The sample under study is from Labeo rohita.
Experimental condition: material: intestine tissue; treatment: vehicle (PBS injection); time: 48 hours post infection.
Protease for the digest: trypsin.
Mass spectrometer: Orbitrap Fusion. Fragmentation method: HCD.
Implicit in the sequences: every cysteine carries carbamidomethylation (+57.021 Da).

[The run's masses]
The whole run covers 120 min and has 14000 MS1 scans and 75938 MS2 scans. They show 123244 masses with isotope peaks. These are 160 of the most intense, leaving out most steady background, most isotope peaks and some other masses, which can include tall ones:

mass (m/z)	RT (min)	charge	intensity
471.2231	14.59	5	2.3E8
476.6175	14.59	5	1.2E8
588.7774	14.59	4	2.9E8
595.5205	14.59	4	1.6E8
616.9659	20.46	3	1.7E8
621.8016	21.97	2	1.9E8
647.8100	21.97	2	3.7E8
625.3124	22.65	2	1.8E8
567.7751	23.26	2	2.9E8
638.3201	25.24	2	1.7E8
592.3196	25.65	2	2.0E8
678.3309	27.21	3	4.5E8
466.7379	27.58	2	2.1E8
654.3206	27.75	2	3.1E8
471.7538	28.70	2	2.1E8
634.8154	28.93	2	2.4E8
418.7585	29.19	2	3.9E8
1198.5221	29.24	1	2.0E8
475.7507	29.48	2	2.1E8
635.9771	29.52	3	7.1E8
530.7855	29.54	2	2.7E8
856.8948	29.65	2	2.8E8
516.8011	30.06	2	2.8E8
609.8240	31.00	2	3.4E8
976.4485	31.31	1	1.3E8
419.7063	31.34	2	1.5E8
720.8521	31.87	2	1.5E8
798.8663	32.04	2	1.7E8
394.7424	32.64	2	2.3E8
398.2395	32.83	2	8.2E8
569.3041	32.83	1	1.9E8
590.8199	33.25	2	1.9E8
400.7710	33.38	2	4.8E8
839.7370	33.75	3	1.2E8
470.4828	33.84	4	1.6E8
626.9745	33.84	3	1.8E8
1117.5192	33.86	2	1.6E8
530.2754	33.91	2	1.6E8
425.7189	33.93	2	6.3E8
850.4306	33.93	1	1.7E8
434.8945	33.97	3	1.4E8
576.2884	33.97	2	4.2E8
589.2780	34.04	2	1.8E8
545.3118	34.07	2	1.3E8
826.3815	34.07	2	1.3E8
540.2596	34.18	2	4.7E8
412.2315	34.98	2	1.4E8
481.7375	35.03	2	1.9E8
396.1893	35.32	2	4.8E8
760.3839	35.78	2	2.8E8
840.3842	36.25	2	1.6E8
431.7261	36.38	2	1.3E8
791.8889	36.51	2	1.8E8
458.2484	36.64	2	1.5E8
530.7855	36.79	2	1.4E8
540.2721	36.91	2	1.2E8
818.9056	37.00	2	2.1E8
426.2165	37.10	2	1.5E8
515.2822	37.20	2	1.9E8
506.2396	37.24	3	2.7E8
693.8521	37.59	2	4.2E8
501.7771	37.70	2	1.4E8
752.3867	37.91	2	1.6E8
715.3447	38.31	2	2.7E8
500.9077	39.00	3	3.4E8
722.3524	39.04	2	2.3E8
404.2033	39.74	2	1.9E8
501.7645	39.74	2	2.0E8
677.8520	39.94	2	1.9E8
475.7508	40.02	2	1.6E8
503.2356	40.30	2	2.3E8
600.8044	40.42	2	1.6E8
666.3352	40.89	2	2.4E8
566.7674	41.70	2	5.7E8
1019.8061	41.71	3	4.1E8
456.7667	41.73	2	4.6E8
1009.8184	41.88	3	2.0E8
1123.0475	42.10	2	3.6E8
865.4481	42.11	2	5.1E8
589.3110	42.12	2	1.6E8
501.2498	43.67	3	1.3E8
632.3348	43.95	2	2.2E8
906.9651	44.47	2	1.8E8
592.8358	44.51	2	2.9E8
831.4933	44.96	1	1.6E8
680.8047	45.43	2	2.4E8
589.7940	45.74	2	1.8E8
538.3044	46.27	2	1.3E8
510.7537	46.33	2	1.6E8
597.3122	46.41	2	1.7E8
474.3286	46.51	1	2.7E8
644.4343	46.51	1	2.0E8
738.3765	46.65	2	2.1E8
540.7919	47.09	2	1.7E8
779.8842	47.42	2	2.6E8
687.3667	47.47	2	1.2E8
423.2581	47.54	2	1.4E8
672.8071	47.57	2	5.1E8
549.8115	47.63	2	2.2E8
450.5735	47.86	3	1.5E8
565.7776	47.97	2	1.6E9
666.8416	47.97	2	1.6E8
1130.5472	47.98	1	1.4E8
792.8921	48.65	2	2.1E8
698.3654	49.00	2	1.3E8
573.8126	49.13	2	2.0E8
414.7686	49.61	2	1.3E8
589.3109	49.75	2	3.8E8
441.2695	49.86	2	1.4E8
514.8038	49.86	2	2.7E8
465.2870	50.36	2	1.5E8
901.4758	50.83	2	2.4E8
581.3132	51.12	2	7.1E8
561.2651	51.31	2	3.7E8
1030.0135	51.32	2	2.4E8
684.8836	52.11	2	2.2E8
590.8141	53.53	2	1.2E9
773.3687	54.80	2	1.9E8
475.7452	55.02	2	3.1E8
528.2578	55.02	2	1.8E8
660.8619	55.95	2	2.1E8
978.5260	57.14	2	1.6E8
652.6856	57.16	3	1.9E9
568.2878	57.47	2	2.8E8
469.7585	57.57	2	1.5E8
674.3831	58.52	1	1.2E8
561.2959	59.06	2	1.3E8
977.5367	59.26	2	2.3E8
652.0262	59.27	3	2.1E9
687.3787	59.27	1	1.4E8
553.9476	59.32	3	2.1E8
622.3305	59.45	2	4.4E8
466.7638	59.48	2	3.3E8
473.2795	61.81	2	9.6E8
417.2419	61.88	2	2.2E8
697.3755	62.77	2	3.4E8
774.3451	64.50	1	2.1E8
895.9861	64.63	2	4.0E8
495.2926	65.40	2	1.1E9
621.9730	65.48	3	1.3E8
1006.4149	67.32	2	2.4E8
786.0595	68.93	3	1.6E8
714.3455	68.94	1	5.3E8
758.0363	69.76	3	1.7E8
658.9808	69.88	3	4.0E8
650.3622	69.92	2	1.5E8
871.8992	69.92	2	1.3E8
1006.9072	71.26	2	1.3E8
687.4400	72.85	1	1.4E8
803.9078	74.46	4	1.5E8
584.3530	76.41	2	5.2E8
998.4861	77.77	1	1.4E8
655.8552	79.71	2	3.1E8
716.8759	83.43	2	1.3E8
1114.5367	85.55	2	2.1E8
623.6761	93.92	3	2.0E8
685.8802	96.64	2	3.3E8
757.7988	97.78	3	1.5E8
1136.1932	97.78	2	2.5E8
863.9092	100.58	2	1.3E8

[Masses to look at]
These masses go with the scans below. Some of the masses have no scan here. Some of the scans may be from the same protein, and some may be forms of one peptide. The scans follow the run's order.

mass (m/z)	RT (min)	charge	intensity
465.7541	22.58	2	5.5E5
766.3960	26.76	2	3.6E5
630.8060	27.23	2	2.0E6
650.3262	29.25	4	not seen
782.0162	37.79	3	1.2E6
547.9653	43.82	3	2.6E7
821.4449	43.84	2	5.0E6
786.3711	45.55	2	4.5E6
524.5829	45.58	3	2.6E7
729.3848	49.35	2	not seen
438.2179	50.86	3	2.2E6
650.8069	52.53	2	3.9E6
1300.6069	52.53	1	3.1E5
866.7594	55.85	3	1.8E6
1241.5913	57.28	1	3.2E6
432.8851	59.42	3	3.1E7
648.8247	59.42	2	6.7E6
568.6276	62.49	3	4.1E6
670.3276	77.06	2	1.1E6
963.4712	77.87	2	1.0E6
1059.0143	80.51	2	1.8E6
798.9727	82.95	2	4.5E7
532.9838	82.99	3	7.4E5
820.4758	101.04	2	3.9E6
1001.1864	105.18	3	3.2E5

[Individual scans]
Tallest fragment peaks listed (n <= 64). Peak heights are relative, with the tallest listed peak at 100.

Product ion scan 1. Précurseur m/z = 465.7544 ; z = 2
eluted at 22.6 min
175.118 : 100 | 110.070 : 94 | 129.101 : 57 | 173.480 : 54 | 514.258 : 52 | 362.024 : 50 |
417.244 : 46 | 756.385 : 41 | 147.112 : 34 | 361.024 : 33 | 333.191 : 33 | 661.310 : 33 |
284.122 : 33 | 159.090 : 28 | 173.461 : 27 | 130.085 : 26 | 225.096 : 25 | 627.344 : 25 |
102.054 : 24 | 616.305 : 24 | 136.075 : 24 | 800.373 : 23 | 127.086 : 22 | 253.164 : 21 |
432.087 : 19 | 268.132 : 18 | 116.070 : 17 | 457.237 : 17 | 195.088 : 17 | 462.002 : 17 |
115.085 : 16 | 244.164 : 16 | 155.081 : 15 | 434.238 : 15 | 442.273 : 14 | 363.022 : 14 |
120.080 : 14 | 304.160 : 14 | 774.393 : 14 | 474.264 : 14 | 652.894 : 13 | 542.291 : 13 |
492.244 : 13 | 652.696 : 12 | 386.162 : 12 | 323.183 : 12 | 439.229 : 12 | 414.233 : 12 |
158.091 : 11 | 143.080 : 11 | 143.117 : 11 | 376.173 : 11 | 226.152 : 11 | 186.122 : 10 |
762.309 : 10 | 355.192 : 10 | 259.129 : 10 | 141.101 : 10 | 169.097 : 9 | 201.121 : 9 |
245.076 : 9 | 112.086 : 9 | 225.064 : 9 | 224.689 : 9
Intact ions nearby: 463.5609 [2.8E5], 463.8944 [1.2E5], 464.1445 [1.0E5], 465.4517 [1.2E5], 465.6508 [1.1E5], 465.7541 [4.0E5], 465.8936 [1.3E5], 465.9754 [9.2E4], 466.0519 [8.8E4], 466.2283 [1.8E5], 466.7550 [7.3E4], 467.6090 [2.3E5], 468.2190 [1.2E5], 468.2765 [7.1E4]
Hits:
#1 LREDLER (prob. 50%)
#2 something unlisted (prob. 50%)
Annotated peaks: 175.118 is y_1; 514.258 is b_4; 417.244 is y_3; 756.385 is b_6; 661.310 is y_5; 627.344 is b_5; 102.054 is immonium E; 253.164 is b_2-NH3; 457.237 is p-NH3 2+; 304.160 is y_2; 158.091 is y_1-NH3; 112.086 is immonium R-NH3

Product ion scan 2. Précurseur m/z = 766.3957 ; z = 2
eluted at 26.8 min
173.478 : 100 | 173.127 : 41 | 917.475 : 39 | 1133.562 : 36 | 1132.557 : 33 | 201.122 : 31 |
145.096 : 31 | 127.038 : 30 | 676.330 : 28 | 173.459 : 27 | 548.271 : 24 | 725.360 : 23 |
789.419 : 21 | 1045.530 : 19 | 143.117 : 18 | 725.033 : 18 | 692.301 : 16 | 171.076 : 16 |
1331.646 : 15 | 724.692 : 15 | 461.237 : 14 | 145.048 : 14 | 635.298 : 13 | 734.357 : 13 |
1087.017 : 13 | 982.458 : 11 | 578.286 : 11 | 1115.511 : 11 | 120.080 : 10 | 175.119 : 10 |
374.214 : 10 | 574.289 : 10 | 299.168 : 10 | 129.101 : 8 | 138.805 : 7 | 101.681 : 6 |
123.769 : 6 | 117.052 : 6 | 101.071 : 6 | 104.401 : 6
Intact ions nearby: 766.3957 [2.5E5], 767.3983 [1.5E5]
Hits:
#1 TVAQSQQIQSSAQR (prob. 99%)
From: Replication factor C subunit 3 (ROHU_014672, A0A498NSC9)
Annotated peaks: 173.127 is a_2; 917.475 is y_8; 1133.562 is y_10 iso1; 1132.557 is y_10; 201.122 is b_2; 676.330 is y_6; 548.271 is y_5; 725.360 is b_7-H2O; 789.419 is y_7; 1045.530 is y_9; 1331.646 is y_12; 461.237 is y_4; 175.119 is y_1; 374.214 is y_3; 299.168 is internal VAQ; 101.071 is immonium Q

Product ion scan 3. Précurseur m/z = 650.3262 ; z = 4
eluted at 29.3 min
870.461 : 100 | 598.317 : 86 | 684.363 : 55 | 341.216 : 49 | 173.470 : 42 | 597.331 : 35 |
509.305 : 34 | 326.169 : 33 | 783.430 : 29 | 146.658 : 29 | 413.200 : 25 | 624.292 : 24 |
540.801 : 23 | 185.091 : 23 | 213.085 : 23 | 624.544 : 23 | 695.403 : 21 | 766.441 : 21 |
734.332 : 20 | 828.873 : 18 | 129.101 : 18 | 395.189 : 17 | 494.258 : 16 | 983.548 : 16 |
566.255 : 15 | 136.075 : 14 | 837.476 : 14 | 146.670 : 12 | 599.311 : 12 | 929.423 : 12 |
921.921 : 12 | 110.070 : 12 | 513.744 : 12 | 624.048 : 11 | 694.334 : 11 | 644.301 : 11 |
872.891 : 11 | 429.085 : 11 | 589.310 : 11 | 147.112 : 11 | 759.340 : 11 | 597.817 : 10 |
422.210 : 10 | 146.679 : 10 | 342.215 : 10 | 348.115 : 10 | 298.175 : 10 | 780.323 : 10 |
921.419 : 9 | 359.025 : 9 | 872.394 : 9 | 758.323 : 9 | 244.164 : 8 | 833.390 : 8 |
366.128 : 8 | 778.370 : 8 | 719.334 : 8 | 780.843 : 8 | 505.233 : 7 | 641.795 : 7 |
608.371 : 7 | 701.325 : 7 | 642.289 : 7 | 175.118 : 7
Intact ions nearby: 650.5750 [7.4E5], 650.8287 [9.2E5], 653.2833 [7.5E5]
Hits:
#1 KVNKDEVGSGGGGGGSSGGSSAASVPAPPK (prob. 90%)
From: Ena/VASP-like protein (H4Q32_014334, A0ABQ8LTI7)
Annotated peaks: 870.461 is b_8; 341.216 is y_3; 509.305 is y_5; 695.403 is y_7; 766.441 is y_8; 828.873 is b_20-H2O 2+; 129.101 is y_1-H2O; 837.476 is y_9; 872.891 is b_21-NH3 2+; 147.112 is y_1; 342.215 is b_3; 872.394 is b_21-H2O 2+; 244.164 is y_2; 641.795 is b_15-NH3 2+; 608.371 is y_6

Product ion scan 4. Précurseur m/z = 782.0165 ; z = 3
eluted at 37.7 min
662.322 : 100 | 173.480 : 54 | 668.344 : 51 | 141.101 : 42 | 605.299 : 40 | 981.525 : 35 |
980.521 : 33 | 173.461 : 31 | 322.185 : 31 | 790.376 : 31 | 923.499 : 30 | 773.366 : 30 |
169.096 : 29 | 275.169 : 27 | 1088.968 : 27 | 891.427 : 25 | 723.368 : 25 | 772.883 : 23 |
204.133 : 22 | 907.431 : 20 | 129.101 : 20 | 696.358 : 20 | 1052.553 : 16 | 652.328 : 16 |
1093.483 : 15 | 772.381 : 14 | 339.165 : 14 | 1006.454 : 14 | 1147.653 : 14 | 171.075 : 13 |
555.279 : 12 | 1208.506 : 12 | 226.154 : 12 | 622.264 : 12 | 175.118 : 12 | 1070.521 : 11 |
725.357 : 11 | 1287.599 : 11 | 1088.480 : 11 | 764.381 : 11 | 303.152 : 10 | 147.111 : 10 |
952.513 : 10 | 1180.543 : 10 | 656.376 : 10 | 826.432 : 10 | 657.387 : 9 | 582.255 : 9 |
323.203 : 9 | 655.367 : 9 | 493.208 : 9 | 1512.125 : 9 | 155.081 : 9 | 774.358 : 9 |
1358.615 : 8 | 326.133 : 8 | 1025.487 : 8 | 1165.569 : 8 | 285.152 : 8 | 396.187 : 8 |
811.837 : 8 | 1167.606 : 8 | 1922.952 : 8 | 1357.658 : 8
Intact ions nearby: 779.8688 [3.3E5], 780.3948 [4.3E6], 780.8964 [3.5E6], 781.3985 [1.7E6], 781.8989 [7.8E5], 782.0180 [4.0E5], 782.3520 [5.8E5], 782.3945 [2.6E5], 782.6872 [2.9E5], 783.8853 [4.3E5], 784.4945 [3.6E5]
Hits:
#1 APPKAEEPSNDDSDTQGPGEFR (prob. 99%)
From: Ena/VASP-like protein (H4Q32_014334, A0ABQ8LTI7)
Annotated peaks: 662.322 is y_6; 141.101 is a_2; 605.299 is y_5; 322.185 is y_2; 790.376 is y_7; 169.096 is b_2; 891.427 is y_8; 723.368 is b_7; 652.328 is internal PPKAEE; 1093.483 is y_10; 1006.454 is y_9; 1208.506 is y_11; 175.118 is y_1; 1088.480 is y_20 2+; 303.152 is y_5 2+; 323.203 is internal PPK

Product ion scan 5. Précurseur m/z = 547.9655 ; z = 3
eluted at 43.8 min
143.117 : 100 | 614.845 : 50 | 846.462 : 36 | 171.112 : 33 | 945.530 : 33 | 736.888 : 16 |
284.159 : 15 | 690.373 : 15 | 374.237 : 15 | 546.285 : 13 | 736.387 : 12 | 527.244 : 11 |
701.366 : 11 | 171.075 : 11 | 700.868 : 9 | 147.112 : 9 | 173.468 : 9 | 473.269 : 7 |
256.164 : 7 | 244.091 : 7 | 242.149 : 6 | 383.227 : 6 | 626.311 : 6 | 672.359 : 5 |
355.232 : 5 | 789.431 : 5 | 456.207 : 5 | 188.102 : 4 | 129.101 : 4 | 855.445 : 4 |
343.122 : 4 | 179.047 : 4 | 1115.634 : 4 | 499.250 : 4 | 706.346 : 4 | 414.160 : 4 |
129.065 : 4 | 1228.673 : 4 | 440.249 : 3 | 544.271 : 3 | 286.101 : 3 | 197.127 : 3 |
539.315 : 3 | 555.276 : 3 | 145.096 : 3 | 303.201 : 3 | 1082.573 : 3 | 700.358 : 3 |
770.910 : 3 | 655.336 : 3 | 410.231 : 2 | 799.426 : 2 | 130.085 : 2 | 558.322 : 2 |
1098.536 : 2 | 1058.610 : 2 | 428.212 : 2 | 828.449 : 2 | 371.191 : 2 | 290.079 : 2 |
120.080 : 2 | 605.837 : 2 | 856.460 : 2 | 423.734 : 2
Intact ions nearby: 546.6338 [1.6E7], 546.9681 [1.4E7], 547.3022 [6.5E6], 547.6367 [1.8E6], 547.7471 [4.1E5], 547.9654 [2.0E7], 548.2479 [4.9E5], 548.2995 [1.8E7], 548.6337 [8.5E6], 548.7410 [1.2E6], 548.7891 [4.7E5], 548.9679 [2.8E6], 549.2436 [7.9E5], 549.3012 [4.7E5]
Hits:
#1 QLGDTKHFCPVVLK (prob. 90%)
From: Adenylate kinase 9 (H4Q32_014909, A0ABQ8LQ42)
Annotated peaks: 614.845 is y_10 2+; 701.366 is y_12 2+ iso1; 700.868 is y_12 2+; 147.112 is y_1; 242.149 is b_2; 626.311 is b_6-NH3; 672.359 is y_11 2+; 129.101 is y_1-H2O; 1228.673 is y_10; 130.085 is y_1-NH3; 120.080 is immonium F; 605.837 is y_10-H2O 2+

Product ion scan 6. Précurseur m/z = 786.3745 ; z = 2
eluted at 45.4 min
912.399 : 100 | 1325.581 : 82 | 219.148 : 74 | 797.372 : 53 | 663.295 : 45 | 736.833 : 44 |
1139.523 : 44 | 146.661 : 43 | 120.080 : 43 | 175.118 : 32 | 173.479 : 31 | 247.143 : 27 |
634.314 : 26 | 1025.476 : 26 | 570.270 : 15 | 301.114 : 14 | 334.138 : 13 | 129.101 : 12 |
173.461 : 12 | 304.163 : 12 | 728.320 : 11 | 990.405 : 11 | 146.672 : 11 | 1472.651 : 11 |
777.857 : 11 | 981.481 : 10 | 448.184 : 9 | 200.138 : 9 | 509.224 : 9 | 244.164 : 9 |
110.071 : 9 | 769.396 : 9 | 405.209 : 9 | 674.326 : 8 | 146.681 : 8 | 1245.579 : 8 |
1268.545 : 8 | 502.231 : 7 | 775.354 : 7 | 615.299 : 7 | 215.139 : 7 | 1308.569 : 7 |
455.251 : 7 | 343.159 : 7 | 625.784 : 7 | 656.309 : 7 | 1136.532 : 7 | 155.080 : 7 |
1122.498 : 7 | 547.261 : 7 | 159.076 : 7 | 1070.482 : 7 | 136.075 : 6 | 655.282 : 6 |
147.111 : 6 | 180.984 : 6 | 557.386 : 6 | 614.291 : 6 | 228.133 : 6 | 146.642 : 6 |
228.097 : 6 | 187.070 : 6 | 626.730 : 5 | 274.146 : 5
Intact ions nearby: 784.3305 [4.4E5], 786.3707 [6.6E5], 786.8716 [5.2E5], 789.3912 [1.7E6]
Hits:
#1 VFGENIDYSEKDR (prob. 99%)
From: Sodium/potassium-transporting ATPase subunit beta (H4Q32_012121, A0ABQ8ML33)
Annotated peaks: 912.399 is y_7; 1325.581 is y_11; 219.148 is a_2; 797.372 is y_6; 663.295 is y_11 2+; 736.833 is y_12 2+; 1139.523 is y_9; 120.080 is immonium F; 175.118 is y_1; 247.143 is b_2; 634.314 is y_5; 1025.476 is y_8; 570.270 is y_9 2+; 301.114 is internal GEN; 334.138 is internal FGE; 304.163 is b_3; 728.320 is y_12-NH3 2+; 1472.651 is y_12; 777.857 is p-NH3 2+; 448.184 is y_7-NH3 2+; 200.138 is internal NI-CO; 775.354 is b_7; 1308.569 is y_11-NH3; 343.159 is internal NID; 625.784 is y_10-H2O 2+; 1122.498 is y_9-NH3; 159.076 is internal GE-CO; 136.075 is immonium Y; 228.133 is internal NI; 187.070 is internal GE

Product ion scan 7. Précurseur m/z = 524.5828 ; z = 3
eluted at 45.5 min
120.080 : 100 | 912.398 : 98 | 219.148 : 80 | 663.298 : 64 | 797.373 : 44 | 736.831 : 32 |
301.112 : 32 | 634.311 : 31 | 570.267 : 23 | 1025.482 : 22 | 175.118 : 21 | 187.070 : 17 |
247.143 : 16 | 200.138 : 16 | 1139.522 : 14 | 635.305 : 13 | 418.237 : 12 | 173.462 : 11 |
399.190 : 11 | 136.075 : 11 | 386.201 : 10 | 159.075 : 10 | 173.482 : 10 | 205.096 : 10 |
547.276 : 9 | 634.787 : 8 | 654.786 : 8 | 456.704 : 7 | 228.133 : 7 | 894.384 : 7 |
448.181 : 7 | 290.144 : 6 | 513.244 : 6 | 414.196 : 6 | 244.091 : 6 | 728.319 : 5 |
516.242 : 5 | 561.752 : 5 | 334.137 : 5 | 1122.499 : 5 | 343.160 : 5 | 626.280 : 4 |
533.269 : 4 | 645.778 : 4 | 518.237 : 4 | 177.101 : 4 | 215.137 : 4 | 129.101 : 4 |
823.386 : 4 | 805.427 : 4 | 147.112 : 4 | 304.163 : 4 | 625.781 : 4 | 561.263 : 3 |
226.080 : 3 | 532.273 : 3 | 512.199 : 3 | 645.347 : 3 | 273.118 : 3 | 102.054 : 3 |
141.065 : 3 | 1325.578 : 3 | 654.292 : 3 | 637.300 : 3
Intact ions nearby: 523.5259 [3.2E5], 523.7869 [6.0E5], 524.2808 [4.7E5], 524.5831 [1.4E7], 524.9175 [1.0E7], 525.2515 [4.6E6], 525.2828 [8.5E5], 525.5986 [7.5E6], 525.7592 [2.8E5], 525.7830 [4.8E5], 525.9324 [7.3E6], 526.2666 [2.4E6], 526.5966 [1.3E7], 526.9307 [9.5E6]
The same neutral mass as scan 6, at another charge and at about the same time. Shared peaks include scan 6's y_6, y_7, y_8, y_9, y_9 2+, y_11, y_11 2+ and y_12 2+.
Hits:
#1 VFGENIDYSEKDR (prob. 99%)
From: Sodium/potassium-transporting ATPase subunit beta (H4Q32_012121, A0ABQ8ML33)
Annotated peaks: 120.080 is immonium F; 912.398 is y_7; 219.148 is a_2; 663.298 is y_11 2+; 797.373 is y_6; 736.831 is y_12 2+; 301.112 is internal GEN; 634.311 is y_5; 570.267 is y_9 2+; 1025.482 is y_8; 175.118 is y_1; 187.070 is internal GE; 247.143 is b_2; 200.138 is internal NI-CO; 1139.522 is y_9; 418.237 is y_3; 399.190 is y_6 2+; 136.075 is immonium Y; 159.075 is internal GE-CO; 205.096 is internal FG; 547.276 is y_4; 634.787 is y_10 2+; 654.786 is y_11-NH3 2+; 456.704 is y_7 2+; 228.133 is internal NI; 894.384 is y_7-H2O; 448.181 is internal FGEN; 290.144 is y_2; 513.244 is y_8 2+; 414.196 is internal GENI; 244.091 is internal EN; 728.319 is y_12-NH3 2+; 561.752 is y_9-NH3 2+; 334.137 is internal FGE; 1122.499 is y_9-NH3; 343.160 is internal NID; 626.280 is y_10-H2O 2+ iso1; 177.101 is internal FG-CO; 304.163 is b_3; 625.781 is y_10-H2O 2+; 561.263 is y_9-H2O 2+; 226.080 is internal EN-H2O; 273.118 is y_2-NH3; 102.054 is immonium E; 1325.578 is y_11; 654.292 is y_11-H2O 2+

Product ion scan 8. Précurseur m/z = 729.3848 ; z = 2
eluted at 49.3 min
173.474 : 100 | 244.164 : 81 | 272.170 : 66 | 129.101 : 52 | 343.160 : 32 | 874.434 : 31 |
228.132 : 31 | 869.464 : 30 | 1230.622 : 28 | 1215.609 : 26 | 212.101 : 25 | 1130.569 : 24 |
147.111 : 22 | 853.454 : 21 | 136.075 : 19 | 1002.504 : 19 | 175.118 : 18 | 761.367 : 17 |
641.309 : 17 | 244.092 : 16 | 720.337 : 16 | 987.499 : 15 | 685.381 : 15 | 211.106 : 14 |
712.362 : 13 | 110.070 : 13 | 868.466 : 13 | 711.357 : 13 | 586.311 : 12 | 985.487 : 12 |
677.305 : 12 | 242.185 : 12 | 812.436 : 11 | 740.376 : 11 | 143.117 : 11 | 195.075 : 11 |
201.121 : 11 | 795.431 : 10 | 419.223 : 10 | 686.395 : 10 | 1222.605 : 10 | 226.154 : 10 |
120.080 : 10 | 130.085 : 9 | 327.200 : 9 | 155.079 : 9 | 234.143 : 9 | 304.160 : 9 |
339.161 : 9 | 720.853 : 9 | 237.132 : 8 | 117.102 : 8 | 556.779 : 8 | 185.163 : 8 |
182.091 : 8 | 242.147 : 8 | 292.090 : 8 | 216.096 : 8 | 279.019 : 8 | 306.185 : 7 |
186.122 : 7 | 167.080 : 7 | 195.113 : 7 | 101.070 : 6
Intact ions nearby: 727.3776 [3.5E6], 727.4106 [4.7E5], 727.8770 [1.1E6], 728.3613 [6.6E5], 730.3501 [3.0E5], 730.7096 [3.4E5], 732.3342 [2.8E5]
Hits:
#1 VQDLQLDVQSNAK (prob. 90%)
From: Receptor-type tyrosine-protein phosphatase N2 (H4Q32_004401, A0ABQ8MYA3)
Annotated peaks: 129.101 is y_1-H2O; 343.160 is b_3; 228.132 is b_2; 1230.622 is y_11; 147.111 is y_1; 1002.504 is y_9; 761.367 is y_7; 211.106 is b_2-NH3; 985.487 is y_9-NH3; 201.121 is y_2-NH3; 419.223 is y_4; 1222.605 is b_11-H2O; 130.085 is y_1-NH3; 720.853 is p-NH3 2+; 101.070 is immonium Q

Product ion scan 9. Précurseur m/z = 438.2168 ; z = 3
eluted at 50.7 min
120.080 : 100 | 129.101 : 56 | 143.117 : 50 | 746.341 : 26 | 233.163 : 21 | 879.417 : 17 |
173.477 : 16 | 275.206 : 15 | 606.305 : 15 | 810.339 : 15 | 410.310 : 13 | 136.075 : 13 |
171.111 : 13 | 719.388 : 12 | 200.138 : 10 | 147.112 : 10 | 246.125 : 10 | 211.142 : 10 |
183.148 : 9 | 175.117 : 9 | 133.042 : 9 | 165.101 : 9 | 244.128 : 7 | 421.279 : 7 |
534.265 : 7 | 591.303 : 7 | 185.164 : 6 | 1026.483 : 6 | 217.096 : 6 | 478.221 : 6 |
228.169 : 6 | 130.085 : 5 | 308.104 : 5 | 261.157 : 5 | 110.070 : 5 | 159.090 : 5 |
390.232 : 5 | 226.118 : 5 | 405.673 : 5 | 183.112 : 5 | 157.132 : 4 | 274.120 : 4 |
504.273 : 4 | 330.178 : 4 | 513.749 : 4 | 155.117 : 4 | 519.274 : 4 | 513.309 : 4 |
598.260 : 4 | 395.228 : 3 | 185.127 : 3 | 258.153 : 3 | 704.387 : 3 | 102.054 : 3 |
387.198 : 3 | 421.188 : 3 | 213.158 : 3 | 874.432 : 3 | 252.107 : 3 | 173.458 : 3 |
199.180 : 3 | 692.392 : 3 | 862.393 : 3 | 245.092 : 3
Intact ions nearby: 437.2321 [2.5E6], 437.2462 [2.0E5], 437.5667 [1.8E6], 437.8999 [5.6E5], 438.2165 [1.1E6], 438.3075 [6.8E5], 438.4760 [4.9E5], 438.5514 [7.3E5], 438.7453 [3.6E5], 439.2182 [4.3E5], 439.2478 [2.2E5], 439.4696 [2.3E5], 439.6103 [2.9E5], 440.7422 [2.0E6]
Hits:
#1 FNIKPDFEM(+15.99)R (prob. 85%)
#2 something unlisted (prob. 15%)
From: Sodium/potassium-transporting ATPase subunit beta (H4Q32_012121, A0ABQ8ML33)
Annotated peaks: 120.080 is immonium F; 810.339 is y_6; 175.117 is y_1; 534.265 is y_4-CH4SO; 217.096 is y_3-H2O 2+; 405.673 is y_6 2+; 598.260 is y_4; 102.054 is immonium E; 387.198 is y_3-CH4SO; 245.092 is b_2-NH3

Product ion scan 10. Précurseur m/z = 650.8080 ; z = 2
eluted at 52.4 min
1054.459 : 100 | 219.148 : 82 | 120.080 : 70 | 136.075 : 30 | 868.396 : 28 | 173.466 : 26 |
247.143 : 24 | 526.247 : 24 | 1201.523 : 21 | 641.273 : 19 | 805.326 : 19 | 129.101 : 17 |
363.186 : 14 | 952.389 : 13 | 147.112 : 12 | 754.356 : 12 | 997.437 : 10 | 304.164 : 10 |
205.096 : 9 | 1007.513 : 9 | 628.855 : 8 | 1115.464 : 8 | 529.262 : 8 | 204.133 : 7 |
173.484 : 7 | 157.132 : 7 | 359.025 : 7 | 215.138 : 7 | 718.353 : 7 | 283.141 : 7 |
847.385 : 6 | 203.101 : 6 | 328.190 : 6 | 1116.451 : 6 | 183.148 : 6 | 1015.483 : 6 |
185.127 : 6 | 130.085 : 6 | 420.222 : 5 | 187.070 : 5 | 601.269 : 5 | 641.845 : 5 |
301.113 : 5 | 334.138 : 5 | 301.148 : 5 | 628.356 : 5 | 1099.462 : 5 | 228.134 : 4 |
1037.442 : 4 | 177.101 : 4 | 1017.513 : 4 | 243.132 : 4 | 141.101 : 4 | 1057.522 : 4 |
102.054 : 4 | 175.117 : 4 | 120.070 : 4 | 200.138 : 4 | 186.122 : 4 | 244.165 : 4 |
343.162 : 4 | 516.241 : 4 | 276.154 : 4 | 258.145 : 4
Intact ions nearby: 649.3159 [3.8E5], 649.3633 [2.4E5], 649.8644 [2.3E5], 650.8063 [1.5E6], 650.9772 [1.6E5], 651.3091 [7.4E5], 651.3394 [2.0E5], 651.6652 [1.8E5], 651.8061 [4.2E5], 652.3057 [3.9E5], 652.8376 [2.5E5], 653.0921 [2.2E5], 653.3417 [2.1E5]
Relative to scan 7, the neutral mass is about 271.13 Da lighter. Shared peaks include that scan's b_2 and b_3. Shifted by that mass: that scan's y_3 to 147.112 (y_1 here), y_4 to 276.154 (y_2 here), y_5 to 363.186 (y_3 here), y_6 to 526.247 (y_4 here), y_7 to 641.273 (y_5 here).
Hits:
#1 VFGENIDYSEK (prob. 99%)
From: Sodium/potassium-transporting ATPase subunit beta (H4Q32_012121, A0ABQ8ML33)
Annotated peaks: 1054.459 is y_9; 219.148 is a_2; 120.080 is immonium F; 136.075 is immonium Y; 868.396 is y_7; 247.143 is b_2; 526.247 is y_4; 1201.523 is y_10; 641.273 is y_5; 129.101 is y_1-H2O; 363.186 is y_3; 147.112 is y_1; 754.356 is y_6; 997.437 is y_8; 304.164 is b_3; 205.096 is internal FG; 130.085 is y_1-NH3; 187.070 is internal GE; 601.269 is y_10 2+; 301.113 is internal GEN; 334.138 is internal FGE; 228.134 is internal NI; 1037.442 is y_9-NH3; 177.101 is internal FG-CO; 102.054 is immonium E; 200.138 is internal NI-CO; 276.154 is y_2; 258.145 is y_2-H2O

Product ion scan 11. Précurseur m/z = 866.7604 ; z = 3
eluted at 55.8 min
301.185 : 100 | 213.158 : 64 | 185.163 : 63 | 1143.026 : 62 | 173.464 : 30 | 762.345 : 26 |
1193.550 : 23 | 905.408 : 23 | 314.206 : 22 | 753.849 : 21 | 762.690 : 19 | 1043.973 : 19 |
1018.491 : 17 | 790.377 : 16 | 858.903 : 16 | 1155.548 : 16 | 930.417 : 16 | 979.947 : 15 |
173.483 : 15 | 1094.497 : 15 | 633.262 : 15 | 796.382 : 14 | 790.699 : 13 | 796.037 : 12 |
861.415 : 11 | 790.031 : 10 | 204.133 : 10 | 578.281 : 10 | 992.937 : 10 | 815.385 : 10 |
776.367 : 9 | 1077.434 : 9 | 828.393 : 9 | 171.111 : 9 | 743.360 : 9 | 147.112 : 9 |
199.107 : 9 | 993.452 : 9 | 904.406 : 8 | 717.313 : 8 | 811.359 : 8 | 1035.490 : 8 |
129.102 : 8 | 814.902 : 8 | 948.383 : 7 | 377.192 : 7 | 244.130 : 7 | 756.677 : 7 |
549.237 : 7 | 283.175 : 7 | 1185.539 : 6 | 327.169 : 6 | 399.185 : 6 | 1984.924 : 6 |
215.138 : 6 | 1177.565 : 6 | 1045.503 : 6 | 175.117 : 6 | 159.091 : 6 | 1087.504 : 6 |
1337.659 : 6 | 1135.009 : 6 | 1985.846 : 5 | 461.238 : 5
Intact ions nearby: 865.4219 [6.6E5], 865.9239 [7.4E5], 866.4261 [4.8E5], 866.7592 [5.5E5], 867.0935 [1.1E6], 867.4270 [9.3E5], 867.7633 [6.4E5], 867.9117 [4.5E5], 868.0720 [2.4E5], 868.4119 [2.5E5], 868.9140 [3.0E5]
Hits:
#1 VLTPTQVQNRPTSVEWEGCDPGK (prob. 99%)
From: Phosphatidylethanolamine-binding 1 (ROHU_017476, A0A498NG47)
Annotated peaks: 301.185 is y_3; 213.158 is b_2; 185.163 is a_2; 1143.026 is y_20 2+; 1193.550 is y_21 2+; 314.206 is b_3; 1043.973 is y_18 2+; 930.417 is y_16 2+; 979.947 is y_17 2+; 1094.497 is y_19 2+; 633.262 is y_6; 796.037 is y_21 3+; 204.133 is y_2; 171.111 is internal TP-CO; 147.112 is y_1; 199.107 is internal TP; 129.102 is y_1-H2O; 948.383 is y_8; 283.175 is y_3-H2O; 399.185 is y_4-NH3; 215.138 is internal LT; 159.091 is immonium W

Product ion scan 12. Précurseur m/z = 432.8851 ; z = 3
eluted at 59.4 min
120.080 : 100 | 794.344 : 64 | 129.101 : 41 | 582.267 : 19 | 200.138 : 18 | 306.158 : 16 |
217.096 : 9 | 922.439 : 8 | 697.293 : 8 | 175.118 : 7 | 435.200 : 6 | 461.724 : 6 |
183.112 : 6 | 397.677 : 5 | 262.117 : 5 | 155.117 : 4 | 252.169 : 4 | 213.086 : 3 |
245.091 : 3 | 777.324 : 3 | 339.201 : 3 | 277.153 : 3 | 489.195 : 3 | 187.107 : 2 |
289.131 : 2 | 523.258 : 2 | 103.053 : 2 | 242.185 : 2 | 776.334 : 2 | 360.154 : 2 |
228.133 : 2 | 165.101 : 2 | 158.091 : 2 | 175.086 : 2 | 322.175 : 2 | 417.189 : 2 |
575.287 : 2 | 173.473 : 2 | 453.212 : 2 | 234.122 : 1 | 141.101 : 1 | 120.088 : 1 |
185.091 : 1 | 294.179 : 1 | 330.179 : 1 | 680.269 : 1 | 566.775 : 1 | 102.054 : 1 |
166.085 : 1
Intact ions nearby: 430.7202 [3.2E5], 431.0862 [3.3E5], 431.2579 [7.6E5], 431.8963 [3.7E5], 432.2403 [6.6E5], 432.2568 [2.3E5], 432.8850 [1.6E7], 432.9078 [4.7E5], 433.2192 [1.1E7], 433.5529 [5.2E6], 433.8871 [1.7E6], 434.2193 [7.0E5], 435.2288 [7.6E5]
Compared with scan 9, the neutral mass is about 16.00 Da lighter. The peaks in common include scan 9's y_1. Moved by the same mass, divided by the ion's charge: that scan's y_4 to 582.267, y_6 to 794.344, y_6 2+ to 397.677.
Hits:
#1 FNIKPDFEMR (prob. 99%)
From: Sodium/potassium-transporting ATPase subunit beta (H4Q32_012121, A0ABQ8ML33)
Annotated peaks: 120.080 is immonium F; 794.344 is y_6; 582.267 is y_4; 200.138 is internal NI-CO; 306.158 is y_2; 922.439 is y_7; 697.293 is y_5; 175.118 is y_1; 435.200 is y_3; 461.724 is y_7 2+; 397.677 is y_6 2+; 262.117 is b_2; 213.086 is internal PD; 245.091 is b_2-NH3; 777.324 is y_6-NH3; 489.195 is internal PDFE; 289.131 is y_2-NH3; 242.185 is internal IK; 776.334 is y_6-H2O; 360.154 is internal PDF; 228.133 is internal NI; 158.091 is y_1-NH3; 417.189 is y_3-H2O; 575.287 is y_9 2+; 453.212 is y_7-NH3 2+; 234.122 is a_2; 185.091 is internal PD-CO; 680.269 is y_5-NH3; 566.775 is y_9-NH3 2+; 102.054 is immonium E

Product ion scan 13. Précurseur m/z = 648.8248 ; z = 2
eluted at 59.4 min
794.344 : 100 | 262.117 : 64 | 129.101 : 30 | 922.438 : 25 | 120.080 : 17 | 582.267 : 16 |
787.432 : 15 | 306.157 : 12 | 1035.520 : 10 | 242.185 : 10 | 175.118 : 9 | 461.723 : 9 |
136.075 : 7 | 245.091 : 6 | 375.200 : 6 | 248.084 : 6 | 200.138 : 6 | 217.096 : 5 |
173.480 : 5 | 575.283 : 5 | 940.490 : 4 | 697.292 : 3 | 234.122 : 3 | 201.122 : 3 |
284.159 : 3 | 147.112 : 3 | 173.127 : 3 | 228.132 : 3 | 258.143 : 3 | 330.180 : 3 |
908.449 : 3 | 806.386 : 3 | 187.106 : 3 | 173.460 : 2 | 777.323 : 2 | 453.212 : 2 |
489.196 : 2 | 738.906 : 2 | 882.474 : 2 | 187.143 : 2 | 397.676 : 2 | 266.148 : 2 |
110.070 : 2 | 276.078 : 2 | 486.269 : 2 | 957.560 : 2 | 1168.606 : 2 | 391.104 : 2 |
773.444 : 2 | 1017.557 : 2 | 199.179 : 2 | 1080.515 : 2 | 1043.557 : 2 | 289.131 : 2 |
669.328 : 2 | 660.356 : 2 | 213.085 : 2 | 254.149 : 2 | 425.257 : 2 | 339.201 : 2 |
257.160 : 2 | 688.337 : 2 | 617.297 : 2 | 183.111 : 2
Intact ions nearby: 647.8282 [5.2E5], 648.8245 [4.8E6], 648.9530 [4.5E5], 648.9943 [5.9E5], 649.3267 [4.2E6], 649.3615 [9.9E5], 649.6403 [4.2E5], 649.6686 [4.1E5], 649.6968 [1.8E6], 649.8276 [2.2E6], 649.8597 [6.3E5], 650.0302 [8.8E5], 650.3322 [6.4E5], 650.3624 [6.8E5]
The same neutral mass as scan 12, at another charge and at about the same time. Shared peaks include that scan's y_2, y_4, y_5, y_6, y_6 2+, y_7, y_7 2+ and y_9 2+.
Hits:
#1 FNIKPDFEMR (prob. 99%)
From: Sodium/potassium-transporting ATPase subunit beta (H4Q32_012121, A0ABQ8ML33)
Annotated peaks: 794.344 is y_6; 262.117 is b_2; 922.438 is y_7; 120.080 is immonium F; 582.267 is y_4; 306.157 is y_2; 1035.520 is y_8; 242.185 is internal IK; 175.118 is y_1; 461.723 is y_7 2+; 245.091 is b_2-NH3; 375.200 is b_3; 200.138 is internal NI-CO; 575.283 is y_9 2+; 697.292 is y_5; 234.122 is a_2; 228.132 is internal NI; 777.323 is y_6-NH3; 453.212 is y_7-NH3 2+; 489.196 is internal PDFE; 397.676 is y_6 2+; 486.269 is b_4-NH3; 289.131 is y_2-NH3; 213.085 is internal PD

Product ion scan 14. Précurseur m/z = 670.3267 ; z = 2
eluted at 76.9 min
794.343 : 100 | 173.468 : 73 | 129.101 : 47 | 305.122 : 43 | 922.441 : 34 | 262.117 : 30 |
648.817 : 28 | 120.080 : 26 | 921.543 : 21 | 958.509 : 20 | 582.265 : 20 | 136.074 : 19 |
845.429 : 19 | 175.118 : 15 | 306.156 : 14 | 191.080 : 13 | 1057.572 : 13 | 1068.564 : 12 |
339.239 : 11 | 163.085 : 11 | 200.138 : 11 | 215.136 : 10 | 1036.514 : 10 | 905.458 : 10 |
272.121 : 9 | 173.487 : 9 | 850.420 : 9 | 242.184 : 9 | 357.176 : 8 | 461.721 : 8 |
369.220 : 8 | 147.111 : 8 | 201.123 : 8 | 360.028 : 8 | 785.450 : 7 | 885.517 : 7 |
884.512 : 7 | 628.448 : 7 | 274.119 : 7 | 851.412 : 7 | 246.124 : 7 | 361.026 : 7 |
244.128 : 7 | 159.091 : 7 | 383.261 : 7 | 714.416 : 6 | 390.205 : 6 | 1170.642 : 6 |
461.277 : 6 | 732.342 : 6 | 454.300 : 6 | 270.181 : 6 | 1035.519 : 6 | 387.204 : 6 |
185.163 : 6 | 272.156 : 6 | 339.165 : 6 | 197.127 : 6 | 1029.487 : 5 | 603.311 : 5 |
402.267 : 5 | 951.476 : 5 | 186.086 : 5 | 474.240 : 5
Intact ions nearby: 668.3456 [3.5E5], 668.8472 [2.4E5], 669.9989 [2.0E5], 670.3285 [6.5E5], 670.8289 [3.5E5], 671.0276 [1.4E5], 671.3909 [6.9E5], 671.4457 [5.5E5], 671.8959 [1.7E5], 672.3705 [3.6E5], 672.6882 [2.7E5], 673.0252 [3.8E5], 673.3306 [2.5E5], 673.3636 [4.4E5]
Compared with scan 13, this peptide measures about 43.00 Da heavier. The peaks in common include that scan's y_1, y_2, y_4, y_6, y_7, y_7 2+ and y_8. Shifted by that mass: that scan's b_2 to 305.122.
Hits:
#1 (+43.01)-FNIKPDFEMR (prob. 85%)
#2 something unlisted (prob. 15%)
From: Sodium/potassium-transporting ATPase subunit beta (H4Q32_012121, A0ABQ8ML33)
Annotated peaks: 794.343 is y_6; 305.122 is b_2; 922.441 is y_7; 120.080 is immonium F; 582.265 is y_4; 175.118 is y_1; 306.156 is y_2; 191.080 is b_1; 339.239 is internal IKP; 163.085 is a_1; 461.721 is y_7 2+; 1035.519 is y_8

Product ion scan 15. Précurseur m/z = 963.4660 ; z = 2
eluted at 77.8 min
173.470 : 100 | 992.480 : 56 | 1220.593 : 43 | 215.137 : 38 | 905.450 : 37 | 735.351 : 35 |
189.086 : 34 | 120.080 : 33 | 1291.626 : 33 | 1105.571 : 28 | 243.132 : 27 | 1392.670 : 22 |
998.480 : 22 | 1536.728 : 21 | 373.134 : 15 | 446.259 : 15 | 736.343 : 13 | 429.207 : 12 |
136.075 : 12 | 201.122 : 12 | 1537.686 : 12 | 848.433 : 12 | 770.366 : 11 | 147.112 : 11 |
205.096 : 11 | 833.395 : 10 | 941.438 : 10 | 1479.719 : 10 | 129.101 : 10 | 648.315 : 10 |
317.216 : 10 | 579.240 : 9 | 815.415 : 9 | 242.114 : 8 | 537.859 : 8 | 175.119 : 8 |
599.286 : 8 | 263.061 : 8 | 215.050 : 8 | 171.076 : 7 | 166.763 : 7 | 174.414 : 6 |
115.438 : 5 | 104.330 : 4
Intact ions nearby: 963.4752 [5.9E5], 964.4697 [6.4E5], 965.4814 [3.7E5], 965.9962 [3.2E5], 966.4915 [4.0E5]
Hits:
#1 EIFGSTADLSGISSDEGLK (prob. 90%)
From: Protein Z-dependent protease inhibitor (H4Q32_014803, A0ABQ8LQR9)
Annotated peaks: 992.480 is y_10; 1220.593 is y_12; 215.137 is a_2; 905.450 is y_9; 735.351 is y_7; 189.086 is internal ST; 120.080 is immonium F; 1291.626 is y_13; 1105.571 is y_11; 243.132 is b_2; 1392.670 is y_14; 1536.728 is y_16; 446.259 is y_4; 429.207 is b_4-H2O; 201.122 is internal LS; 848.433 is y_8; 147.112 is y_1; 205.096 is internal FG; 833.395 is y_17-H2O 2+; 1479.719 is y_15; 129.101 is y_1-H2O; 648.315 is y_6; 317.216 is y_3; 171.076 is internal ST-H2O

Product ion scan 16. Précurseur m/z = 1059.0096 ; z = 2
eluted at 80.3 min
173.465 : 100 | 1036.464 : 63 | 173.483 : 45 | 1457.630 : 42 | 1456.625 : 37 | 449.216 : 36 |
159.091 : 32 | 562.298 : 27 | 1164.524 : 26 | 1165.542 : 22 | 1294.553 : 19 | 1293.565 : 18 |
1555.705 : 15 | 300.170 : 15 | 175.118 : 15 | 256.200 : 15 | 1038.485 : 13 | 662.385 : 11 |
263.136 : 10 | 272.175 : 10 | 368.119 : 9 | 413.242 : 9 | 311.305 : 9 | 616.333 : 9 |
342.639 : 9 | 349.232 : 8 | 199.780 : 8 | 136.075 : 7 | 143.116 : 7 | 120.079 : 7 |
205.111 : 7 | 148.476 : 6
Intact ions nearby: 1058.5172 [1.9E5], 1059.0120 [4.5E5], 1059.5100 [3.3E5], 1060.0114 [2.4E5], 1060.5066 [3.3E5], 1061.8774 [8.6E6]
Hits:
#1 YVWLVYEQPSSISCTER (prob. 99%)
From: Phosphatidylethanolamine-binding 1 (ROHU_017476, A0A498NG47)
Annotated peaks: 1036.464 is y_9; 1457.630 is y_12 iso1; 1456.625 is y_12; 449.216 is b_3; 159.091 is immonium W; 562.298 is b_4; 1164.524 is y_10; 1293.565 is y_11; 1555.705 is y_13; 300.170 is internal WL; 175.118 is y_1; 263.136 is b_2; 272.175 is internal WL-CO; 136.075 is immonium Y

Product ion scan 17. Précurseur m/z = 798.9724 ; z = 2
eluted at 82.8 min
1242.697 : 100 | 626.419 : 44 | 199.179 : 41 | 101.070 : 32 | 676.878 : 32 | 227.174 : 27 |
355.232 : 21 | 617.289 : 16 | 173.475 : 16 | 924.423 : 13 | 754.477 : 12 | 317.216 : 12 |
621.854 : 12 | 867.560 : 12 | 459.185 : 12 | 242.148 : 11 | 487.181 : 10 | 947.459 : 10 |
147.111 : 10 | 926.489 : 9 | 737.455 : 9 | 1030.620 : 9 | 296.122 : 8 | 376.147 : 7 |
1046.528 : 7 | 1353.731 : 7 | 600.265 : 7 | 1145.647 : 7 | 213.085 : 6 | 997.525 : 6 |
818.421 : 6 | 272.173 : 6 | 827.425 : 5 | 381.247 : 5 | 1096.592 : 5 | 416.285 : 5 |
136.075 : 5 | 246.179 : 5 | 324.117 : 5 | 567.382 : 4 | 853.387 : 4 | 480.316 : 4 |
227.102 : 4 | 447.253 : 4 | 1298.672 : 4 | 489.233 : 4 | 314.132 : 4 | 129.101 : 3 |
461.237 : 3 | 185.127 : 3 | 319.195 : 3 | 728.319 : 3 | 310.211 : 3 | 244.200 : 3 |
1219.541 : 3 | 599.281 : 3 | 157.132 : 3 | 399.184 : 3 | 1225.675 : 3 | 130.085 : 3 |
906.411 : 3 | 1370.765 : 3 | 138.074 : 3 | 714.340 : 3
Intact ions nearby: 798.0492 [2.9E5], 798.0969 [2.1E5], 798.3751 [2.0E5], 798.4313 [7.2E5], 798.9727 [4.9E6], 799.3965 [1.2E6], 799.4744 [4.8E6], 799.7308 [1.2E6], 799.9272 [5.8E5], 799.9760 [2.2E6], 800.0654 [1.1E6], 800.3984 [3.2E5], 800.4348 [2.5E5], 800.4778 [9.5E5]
Hits:
#1 LLQPDYLQPLVAVK (prob. 99%)
From: Sodium/potassium-transporting ATPase subunit beta (H4Q32_012121, A0ABQ8ML33)
Annotated peaks: 1242.697 is y_11; 626.419 is y_6; 199.179 is a_2; 101.070 is immonium Q; 676.878 is y_12-H2O 2+; 227.174 is b_2; 355.232 is b_3; 617.289 is internal PDYLQ; 754.477 is y_7; 317.216 is y_3; 621.854 is y_11 2+; 867.560 is y_8; 242.148 is internal LQ; 147.111 is y_1; 737.455 is y_7-NH3; 1030.620 is y_9; 376.147 is internal PDY; 1353.731 is y_12-NH3; 1145.647 is y_10; 213.085 is internal PD; 381.247 is internal PLVA; 416.285 is y_4; 136.075 is immonium Y; 246.179 is y_2; 480.316 is internal PLVAV; 489.233 is internal PDYL; 129.101 is y_1-H2O; 310.211 is internal PLV; 1225.675 is y_11-NH3; 130.085 is y_1-NH3; 1370.765 is y_12; 714.340 is internal PDYLQP

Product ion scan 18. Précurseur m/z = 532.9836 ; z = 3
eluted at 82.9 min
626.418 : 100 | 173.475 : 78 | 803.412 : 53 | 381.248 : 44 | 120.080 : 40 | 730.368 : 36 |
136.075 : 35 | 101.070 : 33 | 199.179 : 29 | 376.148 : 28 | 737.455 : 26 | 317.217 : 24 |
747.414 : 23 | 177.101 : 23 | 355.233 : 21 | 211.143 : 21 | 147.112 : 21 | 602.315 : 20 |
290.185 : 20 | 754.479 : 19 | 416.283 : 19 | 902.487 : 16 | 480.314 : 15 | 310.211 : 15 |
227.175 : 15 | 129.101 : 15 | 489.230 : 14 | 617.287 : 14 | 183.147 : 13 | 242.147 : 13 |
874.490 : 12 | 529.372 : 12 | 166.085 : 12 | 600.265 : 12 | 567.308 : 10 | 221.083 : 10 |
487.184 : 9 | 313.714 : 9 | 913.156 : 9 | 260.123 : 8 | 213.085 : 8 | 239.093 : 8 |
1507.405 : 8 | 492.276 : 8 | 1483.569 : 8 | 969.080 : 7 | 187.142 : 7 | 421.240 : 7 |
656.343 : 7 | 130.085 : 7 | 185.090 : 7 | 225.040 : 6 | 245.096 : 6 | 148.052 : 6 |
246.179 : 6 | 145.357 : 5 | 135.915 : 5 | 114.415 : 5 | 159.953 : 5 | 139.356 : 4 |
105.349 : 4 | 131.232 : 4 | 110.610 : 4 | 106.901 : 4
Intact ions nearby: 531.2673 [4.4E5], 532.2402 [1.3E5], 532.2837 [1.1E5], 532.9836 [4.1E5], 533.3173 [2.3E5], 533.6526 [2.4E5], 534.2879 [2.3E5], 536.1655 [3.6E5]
The same neutral mass as scan 17, at another charge and at about the same time. Shared peaks include that scan's b_2, b_3, y_1, y_2, y_3, y_4, y_6 and y_7.
Hits:
#1 LLQPDYLQPLVAVK (prob. 99%)
From: Sodium/potassium-transporting ATPase subunit beta (H4Q32_012121, A0ABQ8ML33)
Annotated peaks: 626.418 is y_6; 381.248 is internal PLVA; 730.368 is b_6; 136.075 is immonium Y; 101.070 is immonium Q; 199.179 is a_2; 376.148 is internal PDY; 737.455 is y_7-NH3; 317.217 is y_3; 355.233 is b_3; 147.112 is y_1; 754.479 is y_7; 416.283 is y_4; 480.314 is internal PLVAV; 310.211 is internal PLV; 227.175 is b_2; 129.101 is y_1-H2O; 489.230 is internal PDYL; 617.287 is internal PDYLQ; 529.372 is y_5; 567.308 is b_5; 313.714 is y_6 2+; 130.085 is y_1-NH3; 246.179 is y_2

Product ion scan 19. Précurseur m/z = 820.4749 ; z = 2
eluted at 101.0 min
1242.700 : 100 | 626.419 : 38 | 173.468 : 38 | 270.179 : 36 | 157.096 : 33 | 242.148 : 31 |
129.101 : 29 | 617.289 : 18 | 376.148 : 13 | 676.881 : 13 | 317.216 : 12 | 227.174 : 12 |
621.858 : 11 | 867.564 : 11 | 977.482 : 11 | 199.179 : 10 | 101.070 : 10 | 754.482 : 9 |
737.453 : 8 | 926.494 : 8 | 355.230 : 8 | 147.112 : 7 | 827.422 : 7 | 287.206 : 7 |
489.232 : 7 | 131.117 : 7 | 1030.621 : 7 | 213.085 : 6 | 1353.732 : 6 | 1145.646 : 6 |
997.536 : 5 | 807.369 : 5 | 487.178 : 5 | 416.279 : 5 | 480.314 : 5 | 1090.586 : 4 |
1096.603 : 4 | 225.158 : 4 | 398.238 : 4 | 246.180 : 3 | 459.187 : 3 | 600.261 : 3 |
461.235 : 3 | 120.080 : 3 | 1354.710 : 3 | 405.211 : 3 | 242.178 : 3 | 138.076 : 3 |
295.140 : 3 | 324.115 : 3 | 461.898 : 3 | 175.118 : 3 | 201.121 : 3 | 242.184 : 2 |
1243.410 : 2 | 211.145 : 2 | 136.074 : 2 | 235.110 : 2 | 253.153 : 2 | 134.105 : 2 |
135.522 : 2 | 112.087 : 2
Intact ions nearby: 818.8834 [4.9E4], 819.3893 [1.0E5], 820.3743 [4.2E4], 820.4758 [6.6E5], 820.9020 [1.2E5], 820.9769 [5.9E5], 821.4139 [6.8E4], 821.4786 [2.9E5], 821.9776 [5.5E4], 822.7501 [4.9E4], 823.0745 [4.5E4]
Against scan 17, this peptide measures about 43.01 Da heavier. Recurring here: scan 17's y_4, y_6, y_7, y_8, y_9, y_10, y_11 and y_11 2+. Moved by the same mass: scan 17's b_2 to 270.179, b_3 to 398.238.
Hits:
#1 (+43.01)-LLQPDYLQPLVAVK (prob. 85%)
#2 something unlisted (prob. 15%)
From: Sodium/potassium-transporting ATPase subunit beta (H4Q32_012121, A0ABQ8ML33)
Annotated peaks: 1242.700 is y_11; 626.419 is y_6; 270.179 is b_2; 157.096 is b_1; 242.148 is internal LQ; 129.101 is a_1; 617.289 is internal PDYLQ; 376.148 is internal PDY; 676.881 is y_12-H2O 2+; 317.216 is y_3; 621.858 is y_11 2+; 867.564 is y_8; 101.070 is immonium Q; 754.482 is y_7; 737.453 is y_7-NH3; 147.112 is y_1; 489.232 is internal PDYL; 1030.621 is y_9; 213.085 is internal PD; 1353.732 is y_12-NH3; 1145.646 is y_10; 416.279 is y_4; 480.314 is internal PLVAV; 398.238 is b_3; 246.180 is y_2; 405.211 is internal YLQ; 242.184 is a_2; 136.074 is immonium Y

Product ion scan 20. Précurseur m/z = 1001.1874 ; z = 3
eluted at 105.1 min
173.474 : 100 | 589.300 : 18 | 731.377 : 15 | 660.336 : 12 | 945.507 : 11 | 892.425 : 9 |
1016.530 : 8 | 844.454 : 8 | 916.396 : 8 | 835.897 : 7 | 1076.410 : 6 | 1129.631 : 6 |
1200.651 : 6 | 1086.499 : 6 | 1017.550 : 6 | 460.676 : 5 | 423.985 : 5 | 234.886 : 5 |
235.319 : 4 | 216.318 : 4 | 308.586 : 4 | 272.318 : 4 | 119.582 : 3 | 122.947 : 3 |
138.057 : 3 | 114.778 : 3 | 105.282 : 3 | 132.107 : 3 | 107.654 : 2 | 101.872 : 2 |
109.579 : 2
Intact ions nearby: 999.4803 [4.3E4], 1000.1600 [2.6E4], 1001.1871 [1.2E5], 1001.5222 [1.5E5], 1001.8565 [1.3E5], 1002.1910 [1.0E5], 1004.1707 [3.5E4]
Hits:
#1 IASSNDDNVAVSTLEATLALATLAAGAGGATR (prob. 90%)
From: Protein Z-dependent protease inhibitor (H4Q32_014803, A0ABQ8LQR9)
Annotated peaks: 589.300 is y_7; 731.377 is y_9; 660.336 is y_8; 945.507 is y_11; 1016.530 is y_12; 844.454 is y_10; 916.396 is b_9; 1129.631 is y_13; 1200.651 is y_14; 1086.499 is b_11

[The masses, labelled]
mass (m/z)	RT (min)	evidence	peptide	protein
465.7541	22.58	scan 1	LREDLER (only a guess)	-
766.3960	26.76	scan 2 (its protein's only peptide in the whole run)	TVAQSQQIQSSAQR	Replication factor C subunit 3 (A0A498NSC9) (rests on one peptide)
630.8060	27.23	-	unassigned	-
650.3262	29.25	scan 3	KVNKDEVGSGGGGGGSSGGSSAASVPAPPK	Ena/VASP-like protein (A0ABQ8LTI7)
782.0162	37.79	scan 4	APPKAEEPSNDDSDTQGPGEFR	Ena/VASP-like protein (A0ABQ8LTI7)
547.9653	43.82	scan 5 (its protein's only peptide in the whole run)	QLGDTKHFCPVVLK	Adenylate kinase 9 (A0ABQ8LQ42) (rests on one peptide)
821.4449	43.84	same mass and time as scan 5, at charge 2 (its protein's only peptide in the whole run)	QLGDTKHFCPVVLK	Adenylate kinase 9 (A0ABQ8LQ42) (rests on one peptide)
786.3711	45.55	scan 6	VFGENIDYSEKDR	Sodium/potassium-transporting ATPase subunit beta (A0ABQ8ML33)
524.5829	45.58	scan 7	VFGENIDYSEKDR	Sodium/potassium-transporting ATPase subunit beta (A0ABQ8ML33)
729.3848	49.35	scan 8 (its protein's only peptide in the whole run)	VQDLQLDVQSNAK	Receptor-type tyrosine-protein phosphatase N2 (A0ABQ8MYA3) (rests on one peptide)
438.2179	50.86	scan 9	FNIKPDFEM(+15.99)R	Sodium/potassium-transporting ATPase subunit beta (A0ABQ8ML33)
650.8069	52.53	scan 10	VFGENIDYSEK	Sodium/potassium-transporting ATPase subunit beta (A0ABQ8ML33)
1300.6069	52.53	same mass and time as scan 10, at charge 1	VFGENIDYSEK	Sodium/potassium-transporting ATPase subunit beta (A0ABQ8ML33)
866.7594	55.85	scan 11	VLTPTQVQNRPTSVEWEGCDPGK	Phosphatidylethanolamine-binding 1 (A0A498NG47)
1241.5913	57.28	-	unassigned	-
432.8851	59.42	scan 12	FNIKPDFEMR	Sodium/potassium-transporting ATPase subunit beta (A0ABQ8ML33)
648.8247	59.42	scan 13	FNIKPDFEMR	Sodium/potassium-transporting ATPase subunit beta (A0ABQ8ML33)
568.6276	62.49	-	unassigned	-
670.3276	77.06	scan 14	(+43.01)-FNIKPDFEMR	Sodium/potassium-transporting ATPase subunit beta (A0ABQ8ML33)
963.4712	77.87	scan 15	EIFGSTADLSGISSDEGLK	Protein Z-dependent protease inhibitor (A0ABQ8LQR9)
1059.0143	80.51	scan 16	YVWLVYEQPSSISCTER	Phosphatidylethanolamine-binding 1 (A0A498NG47)
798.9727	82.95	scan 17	LLQPDYLQPLVAVK	Sodium/potassium-transporting ATPase subunit beta (A0ABQ8ML33)
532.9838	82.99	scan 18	LLQPDYLQPLVAVK	Sodium/potassium-transporting ATPase subunit beta (A0ABQ8ML33)
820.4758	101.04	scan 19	(+43.01)-LLQPDYLQPLVAVK	Sodium/potassium-transporting ATPase subunit beta (A0ABQ8ML33)
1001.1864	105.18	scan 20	IASSNDDNVAVSTLEATLALATLAAGAGGATR	Protein Z-dependent protease inhibitor (A0ABQ8LQR9)

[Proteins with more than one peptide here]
- Scans 3 and 4: 2 peptides of Ena/VASP-like protein (H4Q32_014334, A0ABQ8LTI7). These scans cover residues 222-251 and 289-310 of its 395 residues.
- Scans 6, 7, 9, 10, 12, 13, 14, 17, 18 and 19: 4 peptides of Sodium/potassium-transporting ATPase subunit beta (H4Q32_012121, A0ABQ8ML33). These scans cover residues 224-247 and 252-264 of its 277 residues.
- Scans 11 and 16: 2 peptides of Phosphatidylethanolamine-binding 1 (ROHU_017476, A0A498NG47). These scans cover residues 40-62 and 120-136 of its 187 residues.
- Scans 15 and 20: 2 peptides of Protein Z-dependent protease inhibitor (H4Q32_014803, A0ABQ8LQR9). These scans cover residues 44-75 and 308-326 of its 391 residues.